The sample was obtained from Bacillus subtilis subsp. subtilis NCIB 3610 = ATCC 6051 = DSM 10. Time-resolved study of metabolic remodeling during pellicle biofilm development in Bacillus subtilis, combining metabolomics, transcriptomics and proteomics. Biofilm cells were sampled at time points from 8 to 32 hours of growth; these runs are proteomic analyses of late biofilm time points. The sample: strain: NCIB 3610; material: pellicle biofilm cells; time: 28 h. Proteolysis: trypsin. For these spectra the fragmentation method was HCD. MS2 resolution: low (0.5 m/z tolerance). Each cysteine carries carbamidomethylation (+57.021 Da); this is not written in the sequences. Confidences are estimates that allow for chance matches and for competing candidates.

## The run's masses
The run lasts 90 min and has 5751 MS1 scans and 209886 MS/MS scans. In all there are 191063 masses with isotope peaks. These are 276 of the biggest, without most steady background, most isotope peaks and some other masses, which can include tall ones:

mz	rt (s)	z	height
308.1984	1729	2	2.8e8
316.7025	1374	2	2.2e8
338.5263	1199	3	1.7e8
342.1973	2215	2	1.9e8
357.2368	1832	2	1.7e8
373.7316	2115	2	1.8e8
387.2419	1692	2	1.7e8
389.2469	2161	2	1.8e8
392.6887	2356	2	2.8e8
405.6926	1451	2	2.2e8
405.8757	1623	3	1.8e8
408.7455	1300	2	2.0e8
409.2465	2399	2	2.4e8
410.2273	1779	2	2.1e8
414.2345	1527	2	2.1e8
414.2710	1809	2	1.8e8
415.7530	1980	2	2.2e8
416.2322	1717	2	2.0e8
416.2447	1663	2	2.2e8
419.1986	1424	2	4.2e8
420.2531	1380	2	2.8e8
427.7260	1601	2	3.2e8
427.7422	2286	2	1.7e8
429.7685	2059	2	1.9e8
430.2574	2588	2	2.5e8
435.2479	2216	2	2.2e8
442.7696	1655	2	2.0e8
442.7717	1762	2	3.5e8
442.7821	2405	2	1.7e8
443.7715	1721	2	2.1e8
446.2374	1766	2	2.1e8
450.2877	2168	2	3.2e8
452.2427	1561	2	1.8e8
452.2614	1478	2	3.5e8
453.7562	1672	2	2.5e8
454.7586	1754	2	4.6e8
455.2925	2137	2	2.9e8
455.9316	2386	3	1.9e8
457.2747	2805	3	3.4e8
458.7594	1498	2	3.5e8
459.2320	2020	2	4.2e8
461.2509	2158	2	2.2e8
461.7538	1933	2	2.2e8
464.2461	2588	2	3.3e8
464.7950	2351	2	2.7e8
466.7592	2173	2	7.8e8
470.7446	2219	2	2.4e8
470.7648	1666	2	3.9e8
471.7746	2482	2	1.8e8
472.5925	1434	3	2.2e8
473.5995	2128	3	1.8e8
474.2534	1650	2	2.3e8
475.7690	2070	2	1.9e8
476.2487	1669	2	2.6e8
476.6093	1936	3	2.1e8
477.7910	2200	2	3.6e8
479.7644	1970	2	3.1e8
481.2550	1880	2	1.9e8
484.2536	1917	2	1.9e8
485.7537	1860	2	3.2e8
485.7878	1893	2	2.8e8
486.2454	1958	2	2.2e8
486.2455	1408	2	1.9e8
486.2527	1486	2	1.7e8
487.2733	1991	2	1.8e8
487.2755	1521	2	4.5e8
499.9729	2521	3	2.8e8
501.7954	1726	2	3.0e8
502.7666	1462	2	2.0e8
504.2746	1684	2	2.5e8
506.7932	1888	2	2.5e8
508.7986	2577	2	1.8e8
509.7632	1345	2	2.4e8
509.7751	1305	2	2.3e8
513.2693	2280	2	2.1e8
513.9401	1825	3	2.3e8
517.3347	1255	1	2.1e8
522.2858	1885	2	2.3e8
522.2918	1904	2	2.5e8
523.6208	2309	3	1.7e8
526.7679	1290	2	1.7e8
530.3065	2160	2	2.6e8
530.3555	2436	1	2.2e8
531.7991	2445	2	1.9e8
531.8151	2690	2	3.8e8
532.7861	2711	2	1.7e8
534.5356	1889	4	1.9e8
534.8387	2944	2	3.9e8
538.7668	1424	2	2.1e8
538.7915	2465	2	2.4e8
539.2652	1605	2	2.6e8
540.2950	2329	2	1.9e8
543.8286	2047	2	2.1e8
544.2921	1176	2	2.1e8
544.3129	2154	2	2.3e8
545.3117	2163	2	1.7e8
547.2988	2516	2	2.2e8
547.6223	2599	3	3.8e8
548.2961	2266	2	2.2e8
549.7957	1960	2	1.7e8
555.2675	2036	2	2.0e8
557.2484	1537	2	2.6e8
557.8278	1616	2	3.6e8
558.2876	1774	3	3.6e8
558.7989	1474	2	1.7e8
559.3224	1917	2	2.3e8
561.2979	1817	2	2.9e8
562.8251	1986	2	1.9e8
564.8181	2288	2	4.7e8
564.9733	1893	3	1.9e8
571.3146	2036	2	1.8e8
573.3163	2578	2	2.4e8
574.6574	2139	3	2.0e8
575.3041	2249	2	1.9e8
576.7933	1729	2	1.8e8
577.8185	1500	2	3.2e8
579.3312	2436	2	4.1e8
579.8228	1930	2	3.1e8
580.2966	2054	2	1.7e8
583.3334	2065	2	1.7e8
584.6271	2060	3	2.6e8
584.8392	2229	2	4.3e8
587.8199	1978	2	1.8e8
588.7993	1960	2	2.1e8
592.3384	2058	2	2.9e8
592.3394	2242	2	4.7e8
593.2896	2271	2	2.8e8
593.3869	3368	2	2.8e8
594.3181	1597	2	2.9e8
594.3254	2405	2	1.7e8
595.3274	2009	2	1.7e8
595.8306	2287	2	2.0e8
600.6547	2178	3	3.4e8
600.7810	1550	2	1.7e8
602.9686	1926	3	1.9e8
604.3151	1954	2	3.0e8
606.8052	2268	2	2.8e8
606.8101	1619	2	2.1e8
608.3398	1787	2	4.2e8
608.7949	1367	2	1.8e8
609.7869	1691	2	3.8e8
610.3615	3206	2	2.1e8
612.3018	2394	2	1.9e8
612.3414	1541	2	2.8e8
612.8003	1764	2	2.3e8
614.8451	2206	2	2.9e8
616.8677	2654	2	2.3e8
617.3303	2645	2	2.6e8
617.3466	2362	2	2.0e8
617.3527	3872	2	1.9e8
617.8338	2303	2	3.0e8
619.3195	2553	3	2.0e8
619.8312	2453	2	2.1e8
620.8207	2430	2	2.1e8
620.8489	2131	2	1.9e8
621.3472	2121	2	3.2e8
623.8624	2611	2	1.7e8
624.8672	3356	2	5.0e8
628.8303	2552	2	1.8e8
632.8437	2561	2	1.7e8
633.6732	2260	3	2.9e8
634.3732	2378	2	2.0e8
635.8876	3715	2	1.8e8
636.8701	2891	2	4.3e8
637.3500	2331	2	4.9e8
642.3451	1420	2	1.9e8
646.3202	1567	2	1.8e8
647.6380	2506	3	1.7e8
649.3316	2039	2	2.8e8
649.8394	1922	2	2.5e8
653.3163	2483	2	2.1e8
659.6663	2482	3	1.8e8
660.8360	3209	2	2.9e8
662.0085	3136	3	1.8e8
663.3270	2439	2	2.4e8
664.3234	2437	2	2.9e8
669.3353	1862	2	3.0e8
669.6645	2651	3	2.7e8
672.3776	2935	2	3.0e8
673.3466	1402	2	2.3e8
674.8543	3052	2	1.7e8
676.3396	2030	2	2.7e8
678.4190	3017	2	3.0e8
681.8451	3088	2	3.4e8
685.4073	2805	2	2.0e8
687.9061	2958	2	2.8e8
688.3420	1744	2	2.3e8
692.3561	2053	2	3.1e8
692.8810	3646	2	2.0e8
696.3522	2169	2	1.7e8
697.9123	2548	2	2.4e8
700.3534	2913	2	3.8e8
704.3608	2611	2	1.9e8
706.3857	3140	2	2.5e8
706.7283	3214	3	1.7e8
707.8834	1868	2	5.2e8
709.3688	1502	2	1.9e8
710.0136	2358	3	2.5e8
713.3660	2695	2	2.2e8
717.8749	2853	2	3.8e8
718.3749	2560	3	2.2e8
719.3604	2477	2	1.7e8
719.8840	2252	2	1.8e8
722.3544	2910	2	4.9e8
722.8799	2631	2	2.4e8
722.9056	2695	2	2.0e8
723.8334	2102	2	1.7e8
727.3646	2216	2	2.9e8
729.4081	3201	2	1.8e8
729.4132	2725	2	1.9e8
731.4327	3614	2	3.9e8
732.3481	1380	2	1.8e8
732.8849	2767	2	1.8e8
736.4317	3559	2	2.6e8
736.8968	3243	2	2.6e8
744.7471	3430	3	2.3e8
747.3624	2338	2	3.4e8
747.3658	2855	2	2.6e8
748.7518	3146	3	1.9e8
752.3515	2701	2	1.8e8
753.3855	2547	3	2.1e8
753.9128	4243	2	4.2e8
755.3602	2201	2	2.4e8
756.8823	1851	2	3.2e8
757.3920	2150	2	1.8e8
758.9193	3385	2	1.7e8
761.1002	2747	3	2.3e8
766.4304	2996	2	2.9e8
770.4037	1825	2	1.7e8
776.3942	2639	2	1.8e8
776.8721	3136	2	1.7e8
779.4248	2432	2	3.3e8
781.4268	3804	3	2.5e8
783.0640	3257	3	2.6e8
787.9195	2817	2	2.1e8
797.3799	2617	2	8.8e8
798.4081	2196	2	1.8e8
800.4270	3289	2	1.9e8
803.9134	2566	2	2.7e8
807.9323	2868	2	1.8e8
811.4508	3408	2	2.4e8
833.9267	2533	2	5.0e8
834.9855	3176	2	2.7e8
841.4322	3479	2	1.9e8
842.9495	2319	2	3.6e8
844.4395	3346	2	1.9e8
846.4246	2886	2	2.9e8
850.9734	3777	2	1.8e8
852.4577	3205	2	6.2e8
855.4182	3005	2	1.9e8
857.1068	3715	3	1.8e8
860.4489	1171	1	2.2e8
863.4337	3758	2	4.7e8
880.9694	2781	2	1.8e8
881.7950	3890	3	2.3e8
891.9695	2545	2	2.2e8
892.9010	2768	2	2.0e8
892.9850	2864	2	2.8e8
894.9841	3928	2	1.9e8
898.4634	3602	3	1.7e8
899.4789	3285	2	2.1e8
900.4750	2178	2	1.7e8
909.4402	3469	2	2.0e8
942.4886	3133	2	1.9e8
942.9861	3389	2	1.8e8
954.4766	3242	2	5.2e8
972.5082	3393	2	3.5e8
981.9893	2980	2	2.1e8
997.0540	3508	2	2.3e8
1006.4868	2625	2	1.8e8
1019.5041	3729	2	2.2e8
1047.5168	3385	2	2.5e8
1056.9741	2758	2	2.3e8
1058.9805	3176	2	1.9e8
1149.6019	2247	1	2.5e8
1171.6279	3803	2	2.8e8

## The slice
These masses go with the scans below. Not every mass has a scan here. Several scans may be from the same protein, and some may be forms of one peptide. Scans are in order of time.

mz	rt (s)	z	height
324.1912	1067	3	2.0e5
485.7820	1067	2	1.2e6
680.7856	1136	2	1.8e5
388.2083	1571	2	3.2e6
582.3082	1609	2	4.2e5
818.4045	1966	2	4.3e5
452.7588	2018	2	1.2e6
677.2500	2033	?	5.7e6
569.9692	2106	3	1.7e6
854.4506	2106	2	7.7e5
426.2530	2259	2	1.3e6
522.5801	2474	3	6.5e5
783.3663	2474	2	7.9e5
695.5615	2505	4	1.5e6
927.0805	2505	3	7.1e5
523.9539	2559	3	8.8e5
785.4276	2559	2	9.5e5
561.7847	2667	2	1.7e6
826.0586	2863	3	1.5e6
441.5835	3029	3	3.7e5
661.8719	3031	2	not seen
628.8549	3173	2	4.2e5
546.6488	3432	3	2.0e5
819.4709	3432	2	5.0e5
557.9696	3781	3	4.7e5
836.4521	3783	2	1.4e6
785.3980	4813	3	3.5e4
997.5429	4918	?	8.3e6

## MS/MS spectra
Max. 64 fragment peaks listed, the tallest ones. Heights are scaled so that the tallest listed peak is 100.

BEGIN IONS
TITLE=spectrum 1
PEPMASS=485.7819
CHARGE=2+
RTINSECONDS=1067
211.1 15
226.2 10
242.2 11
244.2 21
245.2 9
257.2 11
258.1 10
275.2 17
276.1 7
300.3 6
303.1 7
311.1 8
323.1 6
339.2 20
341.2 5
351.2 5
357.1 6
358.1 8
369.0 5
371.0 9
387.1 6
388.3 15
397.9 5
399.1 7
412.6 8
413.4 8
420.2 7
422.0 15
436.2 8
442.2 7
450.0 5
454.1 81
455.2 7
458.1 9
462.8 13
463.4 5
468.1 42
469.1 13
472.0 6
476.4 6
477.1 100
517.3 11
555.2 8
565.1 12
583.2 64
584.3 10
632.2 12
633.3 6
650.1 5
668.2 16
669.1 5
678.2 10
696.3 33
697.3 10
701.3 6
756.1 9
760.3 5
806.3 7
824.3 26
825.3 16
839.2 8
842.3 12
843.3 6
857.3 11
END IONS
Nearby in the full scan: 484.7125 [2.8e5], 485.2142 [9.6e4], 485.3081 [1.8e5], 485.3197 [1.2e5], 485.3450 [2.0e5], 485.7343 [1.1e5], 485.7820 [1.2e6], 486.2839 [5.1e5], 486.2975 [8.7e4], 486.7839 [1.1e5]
Peptide call: LPQDIKEK (0.98)
Protein: Helix-turn-helix domain-containing protein (P5633_12560, A0AAX3RI76)
Ion assignments: 211.1 is b2, 311.1 is a3, 339.2 is b3, 387.1 is y3-NH3, 436.2 is b4-H2O, 454.1 is b4, 455.2 is b4 isotope, 477.1 is precursor-H2O++, 517.3 is y4, 632.2 is y5, 633.3 is y5 isotope, 678.2 is b6-NH3, 760.3 is y6, 806.3 is b7-H2O, 824.3 is b7, 825.3 is b7 isotope, 857.3 is y7

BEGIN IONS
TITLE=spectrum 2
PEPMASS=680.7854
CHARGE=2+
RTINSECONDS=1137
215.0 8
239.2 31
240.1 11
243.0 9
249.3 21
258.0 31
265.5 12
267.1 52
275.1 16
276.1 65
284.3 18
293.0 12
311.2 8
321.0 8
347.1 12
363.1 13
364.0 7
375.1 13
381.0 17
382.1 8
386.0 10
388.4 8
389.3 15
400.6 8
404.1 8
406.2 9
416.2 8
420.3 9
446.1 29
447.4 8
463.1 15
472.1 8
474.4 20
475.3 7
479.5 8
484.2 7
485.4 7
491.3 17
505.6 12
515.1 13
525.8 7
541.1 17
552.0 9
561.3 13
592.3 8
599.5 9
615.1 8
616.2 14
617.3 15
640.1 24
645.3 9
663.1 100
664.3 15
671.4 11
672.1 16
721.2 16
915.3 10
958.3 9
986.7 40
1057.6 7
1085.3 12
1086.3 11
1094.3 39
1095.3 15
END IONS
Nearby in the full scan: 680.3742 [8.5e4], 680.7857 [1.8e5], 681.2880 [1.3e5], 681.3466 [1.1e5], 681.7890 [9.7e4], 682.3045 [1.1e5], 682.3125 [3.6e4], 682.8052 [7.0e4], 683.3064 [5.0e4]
Peptide call: HENCVCDAVEK (0.99)
Protein: Spore coat protein Y (cotY, Q08311)
Ion assignments: 239.2 is a2, 258.0 is y2-H2O, 267.1 is b2, 276.1 is y2, 363.1 is b3-H2O, 375.1 is y3, 381.0 is b3, 400.6 is b6++, 446.1 is y4, 541.1 is b4, 561.3 is y5, 640.1 is b5, 721.2 is y6, 915.3 is b7, 1085.3 is b9, 1094.3 is y9, 1095.3 is y9 isotope

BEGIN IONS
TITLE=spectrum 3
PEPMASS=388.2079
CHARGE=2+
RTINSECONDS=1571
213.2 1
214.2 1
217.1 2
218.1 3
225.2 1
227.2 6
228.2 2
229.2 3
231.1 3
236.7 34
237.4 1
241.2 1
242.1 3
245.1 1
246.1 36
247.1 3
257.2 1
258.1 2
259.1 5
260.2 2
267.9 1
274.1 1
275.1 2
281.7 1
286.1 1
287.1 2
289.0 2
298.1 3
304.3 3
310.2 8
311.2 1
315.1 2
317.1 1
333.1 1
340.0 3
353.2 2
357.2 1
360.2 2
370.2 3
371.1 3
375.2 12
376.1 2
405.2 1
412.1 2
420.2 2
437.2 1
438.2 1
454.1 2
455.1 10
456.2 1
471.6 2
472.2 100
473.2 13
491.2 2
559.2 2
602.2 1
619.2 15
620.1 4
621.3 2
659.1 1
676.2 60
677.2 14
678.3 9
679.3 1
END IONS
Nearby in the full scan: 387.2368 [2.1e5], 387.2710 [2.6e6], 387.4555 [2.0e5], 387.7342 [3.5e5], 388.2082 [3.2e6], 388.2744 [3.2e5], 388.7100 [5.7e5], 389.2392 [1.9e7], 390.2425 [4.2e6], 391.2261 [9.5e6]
Peptide call: VGFPEAR (0.99)
Protein: Replication-associated recombination protein A (rarA, O34528)
Ion assignments: 229.2 is y2-NH3, 236.7 is y4++, 246.1 is y2, 304.3 is b3, 310.2 is y5++, 375.2 is y3, 376.1 is y3 isotope, 455.1 is y4-NH3, 456.2 is y4-NH3 isotope, 472.2 is y4, 473.2 is y4 isotope, 619.2 is y5, 620.1 is y5 isotope, 676.2 is y6, 677.2 is y6 isotope

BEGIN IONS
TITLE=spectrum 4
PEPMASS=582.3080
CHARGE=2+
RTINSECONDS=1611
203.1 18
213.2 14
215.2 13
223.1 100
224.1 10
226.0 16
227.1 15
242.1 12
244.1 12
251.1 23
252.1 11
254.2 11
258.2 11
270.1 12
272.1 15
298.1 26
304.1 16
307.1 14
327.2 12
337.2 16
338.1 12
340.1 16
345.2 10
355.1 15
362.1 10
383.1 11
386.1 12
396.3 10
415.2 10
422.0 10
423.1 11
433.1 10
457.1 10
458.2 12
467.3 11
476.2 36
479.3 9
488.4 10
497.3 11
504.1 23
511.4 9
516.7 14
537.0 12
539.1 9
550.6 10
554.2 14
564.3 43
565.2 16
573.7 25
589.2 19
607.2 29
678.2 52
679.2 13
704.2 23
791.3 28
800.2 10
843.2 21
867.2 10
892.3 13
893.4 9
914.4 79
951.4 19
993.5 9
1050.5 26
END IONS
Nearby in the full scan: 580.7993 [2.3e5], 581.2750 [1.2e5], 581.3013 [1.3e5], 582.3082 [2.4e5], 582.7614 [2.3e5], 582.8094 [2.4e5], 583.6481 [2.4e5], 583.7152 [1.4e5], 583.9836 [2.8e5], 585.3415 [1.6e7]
Peptide call: IGTTLAMNSQK (0.99)
Protein: Sporulation protein YpeB (ypeB, P38490)
Ion assignments: 244.1 is a3, 272.1 is b3, 304.1 is y5++, 355.1 is b4-H2O, 362.1 is y3, 396.3 is y7++, 458.2 is y4-H2O or a5, 476.2 is y4, 497.3 is y9++, 539.1 is b6-H2O, 589.2 is y5-H2O, 607.2 is y5, 678.2 is y6, 679.2 is y6 isotope, 791.3 is y7, 892.3 is y8, 893.4 is y8 isotope, 993.5 is y9, 1050.5 is y10

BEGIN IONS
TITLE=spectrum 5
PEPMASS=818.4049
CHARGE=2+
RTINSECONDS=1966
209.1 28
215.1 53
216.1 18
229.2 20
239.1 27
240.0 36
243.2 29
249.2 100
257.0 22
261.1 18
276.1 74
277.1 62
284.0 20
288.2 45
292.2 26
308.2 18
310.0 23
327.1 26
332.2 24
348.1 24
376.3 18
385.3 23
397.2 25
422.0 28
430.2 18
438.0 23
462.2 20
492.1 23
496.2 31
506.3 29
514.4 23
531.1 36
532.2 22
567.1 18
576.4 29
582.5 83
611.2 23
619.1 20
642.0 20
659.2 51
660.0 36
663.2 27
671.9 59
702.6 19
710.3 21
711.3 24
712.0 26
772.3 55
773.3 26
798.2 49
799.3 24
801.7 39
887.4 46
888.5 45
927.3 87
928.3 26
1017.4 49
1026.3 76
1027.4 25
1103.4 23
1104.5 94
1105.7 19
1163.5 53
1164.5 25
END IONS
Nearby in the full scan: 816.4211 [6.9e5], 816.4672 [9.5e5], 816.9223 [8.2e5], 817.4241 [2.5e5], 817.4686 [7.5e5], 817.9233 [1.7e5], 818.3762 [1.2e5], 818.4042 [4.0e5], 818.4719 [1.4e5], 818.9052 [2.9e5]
Peptide call: LYQQSEDIQNELR (0.99)
Protein: Sporulation protein YpeB (ypeB, P38490)
Ion assignments: 249.2 is a2, 288.2 is y2, 531.1 is y4, 659.2 is y5, 772.3 is y6, 773.3 is y6 isotope, 887.4 is y7, 1103.4 is y9

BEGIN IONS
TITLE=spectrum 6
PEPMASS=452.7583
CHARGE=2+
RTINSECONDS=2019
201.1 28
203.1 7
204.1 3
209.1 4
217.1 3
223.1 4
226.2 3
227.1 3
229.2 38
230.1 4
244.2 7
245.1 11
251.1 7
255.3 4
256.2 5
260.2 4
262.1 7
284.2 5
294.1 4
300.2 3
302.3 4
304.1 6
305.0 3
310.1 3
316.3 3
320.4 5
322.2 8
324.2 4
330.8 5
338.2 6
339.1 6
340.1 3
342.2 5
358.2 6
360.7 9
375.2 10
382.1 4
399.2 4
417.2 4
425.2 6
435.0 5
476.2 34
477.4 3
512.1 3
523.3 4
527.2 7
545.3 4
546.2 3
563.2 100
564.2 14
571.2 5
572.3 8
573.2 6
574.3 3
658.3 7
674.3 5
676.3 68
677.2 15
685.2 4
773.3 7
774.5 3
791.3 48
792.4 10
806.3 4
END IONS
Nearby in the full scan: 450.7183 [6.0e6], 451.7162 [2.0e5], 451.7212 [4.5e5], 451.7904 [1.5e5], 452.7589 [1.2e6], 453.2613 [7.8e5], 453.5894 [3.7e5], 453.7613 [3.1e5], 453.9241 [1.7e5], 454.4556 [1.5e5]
Peptide call: LDISTLSR (0.99)
Protein: Uncharacterized HTH-type transcriptional regulator YxaD (yxaD, P42103)
Ion assignments: 201.1 is a2, 229.2 is b2, 245.1 is y2-NH3, 262.1 is y2, 324.2 is b3-H2O, 342.2 is b3, 375.2 is y3, 476.2 is y4, 477.4 is y4 isotope, 512.1 is b5-H2O, 545.3 is y5-H2O, 563.2 is y5, 564.2 is y5 isotope, 658.3 is y6-H2O, 676.3 is y6, 677.2 is y6 isotope, 791.3 is y7, 792.4 is y7 isotope

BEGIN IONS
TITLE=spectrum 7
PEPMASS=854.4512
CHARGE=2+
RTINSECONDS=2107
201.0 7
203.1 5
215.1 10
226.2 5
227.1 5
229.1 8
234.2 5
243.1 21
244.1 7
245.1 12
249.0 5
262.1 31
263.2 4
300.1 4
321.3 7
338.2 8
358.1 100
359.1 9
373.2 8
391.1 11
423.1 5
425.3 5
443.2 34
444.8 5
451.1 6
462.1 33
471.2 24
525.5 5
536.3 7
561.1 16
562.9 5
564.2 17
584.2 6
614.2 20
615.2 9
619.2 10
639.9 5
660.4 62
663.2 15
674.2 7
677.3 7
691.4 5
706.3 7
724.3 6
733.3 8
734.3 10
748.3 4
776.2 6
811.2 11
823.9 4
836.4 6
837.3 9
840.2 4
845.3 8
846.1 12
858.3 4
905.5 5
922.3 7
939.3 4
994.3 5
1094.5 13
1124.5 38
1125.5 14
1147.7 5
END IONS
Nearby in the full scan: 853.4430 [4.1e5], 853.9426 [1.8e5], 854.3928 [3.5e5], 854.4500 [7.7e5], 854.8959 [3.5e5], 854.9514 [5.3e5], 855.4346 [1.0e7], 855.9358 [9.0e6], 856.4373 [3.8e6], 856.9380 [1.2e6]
Peptide call: IEDIIGQQHLVAEDK (0.99)
Protein: Replication-associated recombination protein A (rarA, O34528)
Ion assignments: 215.1 is a2, 243.1 is b2, 245.1 is y2-NH3, 262.1 is y2, 358.1 is b3, 359.1 is b3 isotope, 391.1 is y3, 443.2 is a4, 462.1 is y4, 471.2 is b4, 561.1 is y5, 562.9 is y10++, 584.2 is b5, 619.2 is y11++, 674.2 is y6, 733.3 is y13++, 811.2 is y7, 845.3 is precursor-H2O++, 922.3 is y8-NH3, 1124.5 is y10, 1125.5 is y10 isotope, 1147.7 is b10

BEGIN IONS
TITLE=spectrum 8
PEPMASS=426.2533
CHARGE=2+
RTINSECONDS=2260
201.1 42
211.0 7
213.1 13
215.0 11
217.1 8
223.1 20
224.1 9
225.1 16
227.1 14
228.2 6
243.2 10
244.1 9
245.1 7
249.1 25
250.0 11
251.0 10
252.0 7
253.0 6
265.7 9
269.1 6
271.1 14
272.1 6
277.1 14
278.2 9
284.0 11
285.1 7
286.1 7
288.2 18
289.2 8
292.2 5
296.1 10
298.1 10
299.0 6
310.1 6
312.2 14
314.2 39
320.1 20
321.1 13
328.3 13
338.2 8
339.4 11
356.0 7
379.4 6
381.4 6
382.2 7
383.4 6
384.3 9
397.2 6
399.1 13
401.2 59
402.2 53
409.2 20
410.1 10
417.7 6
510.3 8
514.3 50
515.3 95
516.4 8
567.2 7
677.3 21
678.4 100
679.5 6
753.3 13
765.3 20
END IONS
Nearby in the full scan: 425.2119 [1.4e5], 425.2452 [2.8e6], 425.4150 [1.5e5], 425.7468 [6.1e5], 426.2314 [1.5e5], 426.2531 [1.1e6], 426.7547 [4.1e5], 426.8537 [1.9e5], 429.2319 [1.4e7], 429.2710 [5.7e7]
Peptide call: SSYLLLR (0.99)
Protein: Uncharacterized HTH-type transcriptional regulator YxaD (yxaD, P42103)
Ion assignments: 271.1 is y2-NH3, 288.2 is y2, 310.1 is a3, 320.1 is b3-H2O, 401.2 is y3, 514.3 is y4, 677.3 is b6 or y5

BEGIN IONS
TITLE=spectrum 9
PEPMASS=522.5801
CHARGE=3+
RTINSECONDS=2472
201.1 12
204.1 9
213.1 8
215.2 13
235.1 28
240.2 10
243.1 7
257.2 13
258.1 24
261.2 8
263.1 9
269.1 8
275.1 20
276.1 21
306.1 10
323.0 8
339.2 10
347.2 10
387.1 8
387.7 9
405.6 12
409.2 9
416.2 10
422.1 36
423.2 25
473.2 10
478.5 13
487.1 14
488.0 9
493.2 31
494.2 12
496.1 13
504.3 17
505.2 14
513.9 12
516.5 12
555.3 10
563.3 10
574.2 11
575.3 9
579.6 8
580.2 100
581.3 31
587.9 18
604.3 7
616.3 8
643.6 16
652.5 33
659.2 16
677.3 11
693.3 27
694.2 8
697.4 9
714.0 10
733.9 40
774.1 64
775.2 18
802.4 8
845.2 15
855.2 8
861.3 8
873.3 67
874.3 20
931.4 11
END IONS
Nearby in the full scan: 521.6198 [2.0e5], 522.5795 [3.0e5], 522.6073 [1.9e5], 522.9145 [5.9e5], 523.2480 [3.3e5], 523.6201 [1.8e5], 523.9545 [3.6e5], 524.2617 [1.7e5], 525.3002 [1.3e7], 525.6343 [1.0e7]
Peptide call: DGDAHYDVLSAFQK (0.99)
Protein: Replication-associated recombination protein A (rarA, O34528)
Ion assignments: 275.1 is y2, 347.2 is y6++, 387.7 is b7++ or y7-H2O++, 422.1 is y3, 493.2 is y4, 494.2 is y4 isotope, 496.1 is b5, 580.2 is y5, 581.3 is y5 isotope, 604.3 is y10++, 659.2 is b6, 693.3 is y6, 694.2 is y6 isotope, 697.4 is y12++, 774.1 is b7, 775.2 is b7 isotope, 855.2 is b8-H2O, 873.3 is b8, 874.3 is b8 isotope

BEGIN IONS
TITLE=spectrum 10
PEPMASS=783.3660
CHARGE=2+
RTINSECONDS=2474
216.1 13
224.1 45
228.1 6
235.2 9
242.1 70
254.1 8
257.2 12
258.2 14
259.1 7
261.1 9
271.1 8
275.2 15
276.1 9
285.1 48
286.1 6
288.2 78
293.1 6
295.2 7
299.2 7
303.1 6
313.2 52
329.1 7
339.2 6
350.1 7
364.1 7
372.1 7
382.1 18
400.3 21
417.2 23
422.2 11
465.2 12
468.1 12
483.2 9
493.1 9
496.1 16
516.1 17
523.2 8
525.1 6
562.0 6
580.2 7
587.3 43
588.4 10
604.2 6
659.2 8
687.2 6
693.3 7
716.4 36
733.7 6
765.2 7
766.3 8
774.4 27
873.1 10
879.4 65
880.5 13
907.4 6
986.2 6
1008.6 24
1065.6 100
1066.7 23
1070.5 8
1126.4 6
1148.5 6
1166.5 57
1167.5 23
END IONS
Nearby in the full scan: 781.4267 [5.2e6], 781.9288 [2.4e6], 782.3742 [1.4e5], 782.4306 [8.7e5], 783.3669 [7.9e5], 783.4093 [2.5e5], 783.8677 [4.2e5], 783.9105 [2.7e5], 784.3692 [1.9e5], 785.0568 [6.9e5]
The same neutral mass as scan 9, in a different charge state and at about the same time. Recurring here: that scan's b5, b6, y2, y3, y4 and y6.
Peptide call: DGDAHYDVLSAFQK (0.99)
Protein: Replication-associated recombination protein A (rarA, O34528)
Ion assignments: 257.2 is y2-H2O, 258.2 is y2-NH3, 275.2 is y2, 288.2 is b3, 422.2 is y3, 468.1 is a5, 493.1 is y4, 496.1 is b5, 659.2 is b6, 693.3 is y6, 907.4 is y8, 1070.5 is y9, 1126.4 is b11-H2O

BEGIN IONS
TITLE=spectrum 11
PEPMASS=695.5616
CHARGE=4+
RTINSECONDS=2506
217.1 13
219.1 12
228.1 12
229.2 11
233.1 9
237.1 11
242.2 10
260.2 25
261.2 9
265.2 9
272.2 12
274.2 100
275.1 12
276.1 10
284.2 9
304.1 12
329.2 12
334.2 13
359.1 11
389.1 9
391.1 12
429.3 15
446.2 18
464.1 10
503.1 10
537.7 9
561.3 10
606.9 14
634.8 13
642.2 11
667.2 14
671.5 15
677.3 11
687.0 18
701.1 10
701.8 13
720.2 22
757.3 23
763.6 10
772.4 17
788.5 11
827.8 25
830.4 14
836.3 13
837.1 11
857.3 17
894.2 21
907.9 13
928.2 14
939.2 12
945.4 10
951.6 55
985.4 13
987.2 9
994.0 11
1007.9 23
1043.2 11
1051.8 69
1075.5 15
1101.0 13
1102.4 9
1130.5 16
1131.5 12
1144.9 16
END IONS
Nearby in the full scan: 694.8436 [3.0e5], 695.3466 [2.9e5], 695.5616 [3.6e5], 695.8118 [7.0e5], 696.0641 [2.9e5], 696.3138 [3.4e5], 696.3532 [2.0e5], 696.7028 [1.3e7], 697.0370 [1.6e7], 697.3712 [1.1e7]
Peptide call: GLGTYSVSIDDQAMEHFAHGCGGDVR (0.99)
Protein: Replication-associated recombination protein A (rarA, O34528)
Ion assignments: 228.1 is b3, 274.2 is y2, 329.2 is b4, 389.1 is y3, 446.2 is y4, 503.1 is y5, 606.9 is y11++, 720.2 is y7, 772.4 is y14++, 836.3 is y15++ or b24+++, 857.3 is y8, 928.2 is y9, 951.6 is y17++, 1007.9 is y18++, 1051.8 is y19++, 1075.5 is y10, 1101.0 is y20++

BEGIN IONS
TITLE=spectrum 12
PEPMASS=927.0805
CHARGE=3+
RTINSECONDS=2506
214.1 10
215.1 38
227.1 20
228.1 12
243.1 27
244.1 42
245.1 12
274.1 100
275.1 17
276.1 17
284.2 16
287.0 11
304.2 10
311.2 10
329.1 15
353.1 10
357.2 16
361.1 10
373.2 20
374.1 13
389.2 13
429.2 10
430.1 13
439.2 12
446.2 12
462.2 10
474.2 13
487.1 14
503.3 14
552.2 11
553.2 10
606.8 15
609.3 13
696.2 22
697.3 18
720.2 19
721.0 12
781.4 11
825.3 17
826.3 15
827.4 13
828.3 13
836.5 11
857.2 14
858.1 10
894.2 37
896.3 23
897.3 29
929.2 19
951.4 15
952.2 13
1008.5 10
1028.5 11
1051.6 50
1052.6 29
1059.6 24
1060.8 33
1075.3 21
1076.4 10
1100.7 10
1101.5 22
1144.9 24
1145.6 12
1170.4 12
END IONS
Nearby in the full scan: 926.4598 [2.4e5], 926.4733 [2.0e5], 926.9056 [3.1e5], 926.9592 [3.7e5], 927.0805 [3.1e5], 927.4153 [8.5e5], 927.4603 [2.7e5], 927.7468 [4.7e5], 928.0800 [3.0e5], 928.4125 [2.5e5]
The same neutral mass as scan 11, in a different charge state and at about the same time. Recurring here: that scan's y4, y5, y7, y8, y10, y11++, y17++ and y19++.
Peptide call: GLGTYSVSIDDQAMEHFAHGCGGDVR (0.99)
Protein: Replication-associated recombination protein A (rarA, O34528)
Ion assignments: 274.1 is y2, 311.2 is b4-H2O, 329.1 is b4, 389.2 is y3, 429.2 is y8++ or y4-NH3, 446.2 is y4, 474.2 is b5-H2O, 503.3 is y5, 606.8 is y11++, 720.2 is y7, 836.5 is y15++, 857.2 is y8, 858.1 is y8 isotope, 894.2 is y16++, 951.4 is y17++, 1051.6 is y19++, 1075.3 is y10, 1076.4 is y10 isotope, 1144.9 is y21++

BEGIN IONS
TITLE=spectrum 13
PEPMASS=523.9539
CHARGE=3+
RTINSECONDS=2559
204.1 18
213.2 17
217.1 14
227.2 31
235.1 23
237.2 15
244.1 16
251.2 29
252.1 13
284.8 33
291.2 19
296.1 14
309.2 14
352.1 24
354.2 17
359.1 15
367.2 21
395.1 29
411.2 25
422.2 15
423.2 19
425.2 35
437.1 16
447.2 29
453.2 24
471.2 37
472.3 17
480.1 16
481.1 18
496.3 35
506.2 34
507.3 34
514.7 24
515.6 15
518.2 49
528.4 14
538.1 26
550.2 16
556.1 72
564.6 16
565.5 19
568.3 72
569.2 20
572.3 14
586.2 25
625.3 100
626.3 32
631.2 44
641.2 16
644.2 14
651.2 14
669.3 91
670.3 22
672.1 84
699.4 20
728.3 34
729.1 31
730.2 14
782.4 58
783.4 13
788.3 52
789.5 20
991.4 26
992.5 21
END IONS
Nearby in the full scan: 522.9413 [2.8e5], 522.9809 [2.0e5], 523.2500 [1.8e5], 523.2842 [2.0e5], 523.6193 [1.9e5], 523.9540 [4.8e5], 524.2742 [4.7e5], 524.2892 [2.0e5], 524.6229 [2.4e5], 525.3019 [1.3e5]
Peptide call: HLSSMILYGPPGIGK (0.99)
Protein: Replication-associated recombination protein A (rarA, O34528)
Ion assignments: 204.1 is y2, 213.2 is b4++, 251.2 is b2, 284.8 is y6++, 395.1 is y8++, 425.2 is b4, 453.2 is y5-H2O, 471.2 is y5, 518.2 is precursor-H2O+++, 550.2 is b10++ or y6-H2O, 556.1 is b5, 568.3 is y6, 569.2 is y6 isotope, 625.3 is y7, 626.3 is y7 isotope, 669.3 is b6, 670.3 is b6 isotope, 782.4 is b7, 783.4 is b7 isotope, 788.3 is y8, 789.5 is y8 isotope

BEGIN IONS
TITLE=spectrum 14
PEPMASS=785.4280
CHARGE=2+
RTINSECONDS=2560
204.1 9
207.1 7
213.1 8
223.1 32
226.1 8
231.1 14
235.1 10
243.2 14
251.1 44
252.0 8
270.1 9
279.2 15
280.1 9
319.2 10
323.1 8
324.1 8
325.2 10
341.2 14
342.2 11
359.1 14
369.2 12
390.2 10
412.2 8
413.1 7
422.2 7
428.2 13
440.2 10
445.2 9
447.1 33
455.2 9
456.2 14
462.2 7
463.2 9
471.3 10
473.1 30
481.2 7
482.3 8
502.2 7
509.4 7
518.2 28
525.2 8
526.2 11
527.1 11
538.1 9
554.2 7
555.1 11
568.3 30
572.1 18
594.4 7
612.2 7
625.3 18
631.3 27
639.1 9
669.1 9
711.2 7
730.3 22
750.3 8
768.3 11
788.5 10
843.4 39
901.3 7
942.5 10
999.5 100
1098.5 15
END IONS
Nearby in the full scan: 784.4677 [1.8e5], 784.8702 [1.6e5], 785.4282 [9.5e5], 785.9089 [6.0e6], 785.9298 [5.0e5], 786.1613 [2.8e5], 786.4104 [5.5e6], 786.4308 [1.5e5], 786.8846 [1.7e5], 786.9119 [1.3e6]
Same neutral mass as scan 13, in a different charge state and at about the same time. Recurring here: that scan's b2, b6, y2, y5, y6, y7 and y8.
Peptide call: HLSSMILYGPPGIGK (0.99)
Protein: Replication-associated recombination protein A (rarA, O34528)
Ion assignments: 204.1 is y2, 223.1 is a2, 251.1 is b2, 471.3 is y5, 538.1 is b5-H2O, 568.3 is y6, 625.3 is y7, 669.1 is b6, 788.5 is y8, 901.3 is y9

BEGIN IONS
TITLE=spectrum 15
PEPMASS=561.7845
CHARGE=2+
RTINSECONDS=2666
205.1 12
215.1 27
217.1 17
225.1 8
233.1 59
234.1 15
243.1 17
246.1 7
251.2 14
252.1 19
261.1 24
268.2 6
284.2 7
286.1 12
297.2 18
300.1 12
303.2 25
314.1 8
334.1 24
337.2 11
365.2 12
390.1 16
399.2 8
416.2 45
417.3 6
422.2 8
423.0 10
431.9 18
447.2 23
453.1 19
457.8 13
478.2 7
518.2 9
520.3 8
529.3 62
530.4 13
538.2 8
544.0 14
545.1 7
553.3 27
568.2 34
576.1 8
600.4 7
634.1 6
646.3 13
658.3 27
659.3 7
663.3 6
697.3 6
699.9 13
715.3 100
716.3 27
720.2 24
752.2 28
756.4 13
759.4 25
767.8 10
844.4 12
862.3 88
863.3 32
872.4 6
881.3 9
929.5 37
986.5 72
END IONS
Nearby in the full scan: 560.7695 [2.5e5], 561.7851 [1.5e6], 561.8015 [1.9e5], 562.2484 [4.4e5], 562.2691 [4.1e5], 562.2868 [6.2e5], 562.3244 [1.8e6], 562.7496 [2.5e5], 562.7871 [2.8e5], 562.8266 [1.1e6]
Peptide call: EMFGELLQR (0.99)
Protein: Uncharacterized HTH-type transcriptional regulator YxaD (yxaD, P42103)
Ion assignments: 233.1 is a2, 261.1 is b2, 286.1 is y2-NH3, 303.2 is y2, 390.1 is b3-H2O, 399.2 is y3-NH3, 416.2 is y3, 417.3 is y3 isotope, 431.9 is y7++, 529.3 is y4, 530.4 is y4 isotope, 576.1 is b5-H2O, 658.3 is y5, 659.3 is y5 isotope, 697.3 is y6-H2O, 715.3 is y6, 716.3 is y6 isotope, 844.4 is y7-H2O, 862.3 is y7, 863.3 is y7 isotope

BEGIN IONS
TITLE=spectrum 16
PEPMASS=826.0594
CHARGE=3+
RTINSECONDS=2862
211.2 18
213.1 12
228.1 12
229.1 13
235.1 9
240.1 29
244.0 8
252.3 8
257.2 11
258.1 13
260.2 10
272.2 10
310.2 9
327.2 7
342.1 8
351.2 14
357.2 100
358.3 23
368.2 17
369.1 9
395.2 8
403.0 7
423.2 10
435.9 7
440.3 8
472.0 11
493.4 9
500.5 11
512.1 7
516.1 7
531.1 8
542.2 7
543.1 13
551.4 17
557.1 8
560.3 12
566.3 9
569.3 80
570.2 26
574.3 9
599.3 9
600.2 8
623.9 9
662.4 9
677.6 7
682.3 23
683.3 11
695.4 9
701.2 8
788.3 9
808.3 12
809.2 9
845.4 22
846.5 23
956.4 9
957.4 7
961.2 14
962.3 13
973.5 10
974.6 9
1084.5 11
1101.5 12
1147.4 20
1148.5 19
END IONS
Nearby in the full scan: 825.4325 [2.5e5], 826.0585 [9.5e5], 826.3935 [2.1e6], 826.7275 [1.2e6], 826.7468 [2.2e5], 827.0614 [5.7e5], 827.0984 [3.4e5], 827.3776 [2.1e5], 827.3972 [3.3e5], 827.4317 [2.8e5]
Peptide call: YPHNYDNGWVEQQYLPDPLK (0.99)
Protein: Replication-associated recombination protein A (rarA, O34528)
Ion assignments: 244.0 is b2-NH3, 260.2 is y2, 357.2 is y3, 358.3 is y3 isotope, 423.2 is y7++, 472.0 is y4 or b8-H2O++, 512.1 is b4, 551.4 is y9++, 569.3 is y5, 570.2 is y5 isotope, 574.3 is b9++, 623.9 is b10++, 682.3 is y6, 683.3 is y6 isotope, 845.4 is y7, 961.2 is b8, 973.5 is y8, 1084.5 is y9-NH3, 1101.5 is y9, 1147.4 is b9

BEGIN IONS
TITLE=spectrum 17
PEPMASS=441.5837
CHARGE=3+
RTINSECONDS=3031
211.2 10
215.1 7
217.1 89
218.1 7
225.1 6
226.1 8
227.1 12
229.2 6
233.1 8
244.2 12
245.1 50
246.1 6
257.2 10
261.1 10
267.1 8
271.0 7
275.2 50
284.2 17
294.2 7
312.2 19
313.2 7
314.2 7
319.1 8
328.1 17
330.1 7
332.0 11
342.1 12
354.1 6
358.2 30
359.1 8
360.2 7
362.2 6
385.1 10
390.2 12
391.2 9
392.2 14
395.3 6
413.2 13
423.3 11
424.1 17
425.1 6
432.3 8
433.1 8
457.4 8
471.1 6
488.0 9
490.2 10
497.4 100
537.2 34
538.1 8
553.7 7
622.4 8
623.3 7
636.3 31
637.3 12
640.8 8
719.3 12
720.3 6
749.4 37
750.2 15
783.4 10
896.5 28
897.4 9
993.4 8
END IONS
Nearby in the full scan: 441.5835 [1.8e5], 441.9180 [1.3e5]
Peptide call: DTIPFLVFDKK (0.99)
Protein: Spore coat protein Y (cotY, Q08311)
Ion assignments: 217.1 is b2, 257.2 is y2-H2O, 275.2 is y2, 319.1 is y5++, 330.1 is b3, 332.0 is y8+++, 390.2 is y3, 497.4 is y8++, 537.2 is y4, 538.1 is y4 isotope, 553.7 is y9++, 636.3 is y5, 637.3 is y5 isotope, 749.4 is y6, 750.2 is y6 isotope, 896.5 is y7, 897.4 is y7 isotope, 993.4 is y8

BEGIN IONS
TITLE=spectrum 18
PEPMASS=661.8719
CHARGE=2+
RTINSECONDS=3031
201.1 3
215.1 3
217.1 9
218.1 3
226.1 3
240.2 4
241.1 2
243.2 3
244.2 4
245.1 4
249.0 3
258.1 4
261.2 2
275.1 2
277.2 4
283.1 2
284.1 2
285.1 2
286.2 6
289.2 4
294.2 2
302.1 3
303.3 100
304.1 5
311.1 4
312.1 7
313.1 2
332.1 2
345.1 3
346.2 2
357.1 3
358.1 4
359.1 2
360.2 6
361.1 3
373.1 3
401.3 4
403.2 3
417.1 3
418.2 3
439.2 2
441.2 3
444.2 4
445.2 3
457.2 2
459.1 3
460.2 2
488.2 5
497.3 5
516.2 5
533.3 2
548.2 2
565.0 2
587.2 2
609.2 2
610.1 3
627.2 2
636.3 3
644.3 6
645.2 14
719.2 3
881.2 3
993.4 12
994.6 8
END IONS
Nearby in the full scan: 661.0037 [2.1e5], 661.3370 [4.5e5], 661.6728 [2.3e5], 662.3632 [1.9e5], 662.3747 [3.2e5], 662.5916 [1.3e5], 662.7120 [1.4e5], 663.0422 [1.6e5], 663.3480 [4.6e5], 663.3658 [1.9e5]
Same neutral mass as scan 17, at another charge and at about the same time. The peaks in common include scan 17's b2, y2 and y8.
Peptide call: DTIPFLVFDKK (0.90)
Protein: Spore coat protein Y (cotY, Q08311)
Ion assignments: 217.1 is b2, 275.1 is y2, 302.1 is a3, 312.1 is b3-H2O, 993.4 is y8, 994.6 is y8 isotope

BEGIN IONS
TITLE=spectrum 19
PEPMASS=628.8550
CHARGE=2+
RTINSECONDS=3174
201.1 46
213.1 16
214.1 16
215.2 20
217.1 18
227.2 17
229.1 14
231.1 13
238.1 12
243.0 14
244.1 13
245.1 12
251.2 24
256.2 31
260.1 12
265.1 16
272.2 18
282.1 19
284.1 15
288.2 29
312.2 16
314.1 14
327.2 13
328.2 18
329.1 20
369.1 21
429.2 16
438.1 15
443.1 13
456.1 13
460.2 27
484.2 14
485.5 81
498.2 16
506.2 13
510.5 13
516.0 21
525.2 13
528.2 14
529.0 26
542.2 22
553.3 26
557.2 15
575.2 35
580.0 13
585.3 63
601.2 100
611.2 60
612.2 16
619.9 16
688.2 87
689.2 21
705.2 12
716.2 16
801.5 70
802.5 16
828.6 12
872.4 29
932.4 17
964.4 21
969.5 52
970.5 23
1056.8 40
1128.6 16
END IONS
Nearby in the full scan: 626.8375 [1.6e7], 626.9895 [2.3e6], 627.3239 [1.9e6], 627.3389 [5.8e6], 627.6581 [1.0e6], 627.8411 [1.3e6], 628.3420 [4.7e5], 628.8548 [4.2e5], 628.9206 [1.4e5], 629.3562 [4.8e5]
Peptide call: SLSPALIDVWR (0.99)
Protein: Sporulation protein YpeB (ypeB, P38490)
Ion assignments: 201.1 is b2, 260.1 is a3, 288.2 is b3, 438.1 is b5-H2O, 456.1 is b5, 460.2 is y3, 485.5 is y8++, 575.2 is y4, 585.3 is y10++, 619.9 is precursor-H2O++, 688.2 is y5, 689.2 is y5 isotope, 801.5 is y6, 802.5 is y6 isotope, 872.4 is y7, 969.5 is y8, 970.5 is y8 isotope

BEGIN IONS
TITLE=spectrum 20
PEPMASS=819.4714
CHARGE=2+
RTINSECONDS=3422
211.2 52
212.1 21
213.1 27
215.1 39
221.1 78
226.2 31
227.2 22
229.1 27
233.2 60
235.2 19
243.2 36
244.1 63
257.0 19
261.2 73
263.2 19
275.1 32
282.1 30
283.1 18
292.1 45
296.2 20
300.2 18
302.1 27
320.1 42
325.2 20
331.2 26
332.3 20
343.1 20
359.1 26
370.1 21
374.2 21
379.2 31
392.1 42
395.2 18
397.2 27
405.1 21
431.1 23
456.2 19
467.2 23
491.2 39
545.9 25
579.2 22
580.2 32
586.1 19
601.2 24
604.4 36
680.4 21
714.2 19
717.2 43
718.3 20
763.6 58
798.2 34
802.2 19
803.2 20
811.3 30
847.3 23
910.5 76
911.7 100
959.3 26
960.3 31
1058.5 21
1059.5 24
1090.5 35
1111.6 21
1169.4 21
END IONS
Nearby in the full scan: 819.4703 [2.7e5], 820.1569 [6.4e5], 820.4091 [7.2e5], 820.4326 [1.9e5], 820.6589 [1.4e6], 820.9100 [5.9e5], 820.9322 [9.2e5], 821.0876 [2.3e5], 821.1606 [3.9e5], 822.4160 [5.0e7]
Peptide call: IPLANAVIELCLSPK (0.99)
Protein: Replication-associated recombination protein A (rarA, O34528)
Ion assignments: 211.2 is b2, 226.2 is y2-H2O, 244.1 is y2, 296.2 is a3, 331.2 is y3, 395.2 is b4, 491.2 is b5-H2O, 580.2 is b6, 604.4 is y5, 717.2 is y6, 718.3 is y6 isotope, 811.3 is precursor-NH3++, 959.3 is y8, 1058.5 is y9, 1111.6 is y10-H2O

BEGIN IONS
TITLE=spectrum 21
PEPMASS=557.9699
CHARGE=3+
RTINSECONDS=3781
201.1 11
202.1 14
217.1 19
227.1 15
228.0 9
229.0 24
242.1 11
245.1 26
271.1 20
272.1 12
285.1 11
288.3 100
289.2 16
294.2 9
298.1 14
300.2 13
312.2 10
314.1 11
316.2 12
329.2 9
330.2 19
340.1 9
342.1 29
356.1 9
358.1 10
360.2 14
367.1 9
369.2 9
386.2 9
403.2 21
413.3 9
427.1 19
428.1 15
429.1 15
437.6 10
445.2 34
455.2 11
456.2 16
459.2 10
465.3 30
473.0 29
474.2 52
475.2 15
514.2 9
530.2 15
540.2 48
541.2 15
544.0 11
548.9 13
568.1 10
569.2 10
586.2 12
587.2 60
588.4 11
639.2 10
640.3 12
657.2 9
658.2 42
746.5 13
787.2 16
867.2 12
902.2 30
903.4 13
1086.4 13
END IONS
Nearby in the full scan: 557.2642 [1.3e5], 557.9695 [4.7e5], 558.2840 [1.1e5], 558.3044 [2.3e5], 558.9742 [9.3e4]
Peptide call: SNSAILAIDEALADIR (0.99)
Protein: Replication-associated recombination protein A (rarA, O34528)
Ion assignments: 202.1 is b2 or y3++, 271.1 is y2-NH3 or b3-H2O, 288.3 is y2, 342.1 is b4-H2O, 360.2 is b4, 403.2 is y3, 445.2 is a5, 455.2 is b5-H2O, 456.2 is b5-NH3 or y4-H2O, 473.0 is b5, 474.2 is y4, 475.2 is y4 isotope, 544.0 is y10++, 568.1 is b6-H2O, 569.2 is b6-NH3 or y5-H2O, 586.2 is b6, 587.2 is y5, 588.4 is y5 isotope, 639.2 is b7-H2O, 640.3 is y6-H2O or b7-NH3, 657.2 is b7, 658.2 is y6, 787.2 is y7, 902.2 is y8, 903.4 is y8 isotope, 1086.4 is y10

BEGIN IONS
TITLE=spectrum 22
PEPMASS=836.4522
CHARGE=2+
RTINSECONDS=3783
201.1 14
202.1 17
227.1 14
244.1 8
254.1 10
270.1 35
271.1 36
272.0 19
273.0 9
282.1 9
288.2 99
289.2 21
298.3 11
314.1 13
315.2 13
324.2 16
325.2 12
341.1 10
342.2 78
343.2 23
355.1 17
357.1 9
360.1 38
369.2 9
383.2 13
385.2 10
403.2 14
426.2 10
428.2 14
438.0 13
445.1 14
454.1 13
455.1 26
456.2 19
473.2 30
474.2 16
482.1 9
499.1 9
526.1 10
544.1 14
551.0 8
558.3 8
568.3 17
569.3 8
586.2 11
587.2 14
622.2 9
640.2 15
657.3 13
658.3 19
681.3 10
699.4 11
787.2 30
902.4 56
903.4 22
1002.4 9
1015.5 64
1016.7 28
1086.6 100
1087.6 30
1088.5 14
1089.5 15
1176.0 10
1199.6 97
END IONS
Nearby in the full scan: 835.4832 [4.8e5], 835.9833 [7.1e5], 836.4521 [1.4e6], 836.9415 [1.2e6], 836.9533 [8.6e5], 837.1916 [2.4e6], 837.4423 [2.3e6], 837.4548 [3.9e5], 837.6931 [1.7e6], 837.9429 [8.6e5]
Same neutral mass as scan 21, at another charge and at about the same time. The peaks in common include scan 21's b7, y2, y3, y4, y5, y6, y8 and y10.
Peptide call: SNSAILAIDEALADIR (0.99)
Protein: Replication-associated recombination protein A (rarA, O34528)
Ion assignments: 202.1 is b2, 270.1 is y2-H2O, 271.1 is b3-H2O, 288.2 is y2, 342.2 is b4-H2O, 360.1 is b4, 385.2 is y3-H2O, 403.2 is y3, 445.1 is a5, 455.1 is b5-H2O, 473.2 is b5, 474.2 is y4, 558.3 is a6, 568.3 is b6-H2O, 586.2 is b6, 587.2 is y5, 640.2 is b7-NH3, 657.3 is b7, 658.3 is y6, 902.4 is y8, 903.4 is y8 isotope, 1015.5 is y9, 1086.6 is y10, 1087.6 is y10 isotope, 1199.6 is y11

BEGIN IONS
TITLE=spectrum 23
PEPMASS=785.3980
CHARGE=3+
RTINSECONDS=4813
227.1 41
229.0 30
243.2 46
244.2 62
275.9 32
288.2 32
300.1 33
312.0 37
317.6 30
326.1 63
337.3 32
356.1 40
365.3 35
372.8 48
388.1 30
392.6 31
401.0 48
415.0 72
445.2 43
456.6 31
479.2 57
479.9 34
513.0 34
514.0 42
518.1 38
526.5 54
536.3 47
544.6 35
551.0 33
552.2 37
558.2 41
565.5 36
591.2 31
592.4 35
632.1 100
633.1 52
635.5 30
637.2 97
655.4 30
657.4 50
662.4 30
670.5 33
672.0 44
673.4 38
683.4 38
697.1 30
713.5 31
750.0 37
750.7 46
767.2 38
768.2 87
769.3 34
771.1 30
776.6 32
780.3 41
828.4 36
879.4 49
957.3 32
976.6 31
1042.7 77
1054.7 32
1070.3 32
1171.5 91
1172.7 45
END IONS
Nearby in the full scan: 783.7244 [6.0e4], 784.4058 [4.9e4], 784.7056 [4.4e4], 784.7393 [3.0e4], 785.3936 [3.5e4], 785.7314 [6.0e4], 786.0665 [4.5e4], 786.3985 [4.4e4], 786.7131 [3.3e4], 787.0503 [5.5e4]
Peptide call: M[Oxidation]QNQNPVELIEYELTTFIR (0.99)
Protein: Uncharacterized HTH-type transcriptional regulator YxaD (yxaD, P42103)
Ion assignments: 288.2 is y2, 518.1 is b4, 536.3 is y4, 592.4 is b10++, 632.1 is b5, 633.1 is b5 isotope, 637.2 is y5, 828.4 is b7, 879.4 is y7, 957.3 is b8, 1042.7 is y8, 1171.5 is y9, 1172.7 is y9 isotope

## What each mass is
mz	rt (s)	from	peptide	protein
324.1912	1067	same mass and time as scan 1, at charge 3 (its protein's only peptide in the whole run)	LPQDIKEK	Helix-turn-helix domain-containing protein (A0AAX3RI76) (rests on one peptide)
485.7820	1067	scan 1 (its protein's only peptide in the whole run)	LPQDIKEK	Helix-turn-helix domain-containing protein (A0AAX3RI76) (rests on one peptide)
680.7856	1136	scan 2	HENCVCDAVEK	cotY
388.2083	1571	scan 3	VGFPEAR	rarA
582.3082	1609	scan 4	IGTTLAMNSQK	ypeB
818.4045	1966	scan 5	LYQQSEDIQNELR	ypeB
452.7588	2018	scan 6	LDISTLSR	yxaD
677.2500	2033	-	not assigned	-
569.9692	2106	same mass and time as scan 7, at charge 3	IEDIIGQQHLVAEDK	rarA
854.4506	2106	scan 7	IEDIIGQQHLVAEDK	rarA
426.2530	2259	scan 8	SSYLLLR	yxaD
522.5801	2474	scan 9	DGDAHYDVLSAFQK	rarA
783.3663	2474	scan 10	DGDAHYDVLSAFQK	rarA
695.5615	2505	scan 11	GLGTYSVSIDDQAMEHFAHGCGGDVR	rarA
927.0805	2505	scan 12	GLGTYSVSIDDQAMEHFAHGCGGDVR	rarA
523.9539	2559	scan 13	HLSSMILYGPPGIGK	rarA
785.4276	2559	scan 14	HLSSMILYGPPGIGK	rarA
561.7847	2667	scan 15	EMFGELLQR	yxaD
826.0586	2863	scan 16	YPHNYDNGWVEQQYLPDPLK	rarA
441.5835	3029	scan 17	DTIPFLVFDKK	cotY
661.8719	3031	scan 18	DTIPFLVFDKK	cotY
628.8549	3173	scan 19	SLSPALIDVWR	ypeB
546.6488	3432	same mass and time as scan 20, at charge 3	IPLANAVIELCLSPK	rarA
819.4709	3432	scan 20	IPLANAVIELCLSPK	rarA
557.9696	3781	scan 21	SNSAILAIDEALADIR	rarA
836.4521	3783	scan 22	SNSAILAIDEALADIR	rarA
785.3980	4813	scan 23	M[Oxidation]QNQNPVELIEYELTTFIR	yxaD
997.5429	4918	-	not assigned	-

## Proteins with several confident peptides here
- Scans 2, 17 and 18: 2 peptides of Spore coat protein Y (cotY, Q08311). These scans cover residues 10-20 and 49-59 of its 162 residues.
- Scans 3, 7, 9, 10, 11, 12, 13, 14, 16, 20, 21 and 22: 8 peptides of Replication-associated recombination protein A (rarA, O34528). These scans cover residues 13-27, 37-51, 168-193, 235-248, 307-344 and 374-393 of its 421 residues.
- Scans 4, 5 and 19: 3 peptides of Sporulation protein YpeB (ypeB, P38490). These scans cover residues 57-78 and 135-147 of its 450 residues.
- Scans 6, 8, 15 and 23: 4 peptides of Uncharacterized HTH-type transcriptional regulator YxaD (yxaD, P42103). These scans cover residues 1-19, 37-43, 62-69 and 128-136 of its 143 residues.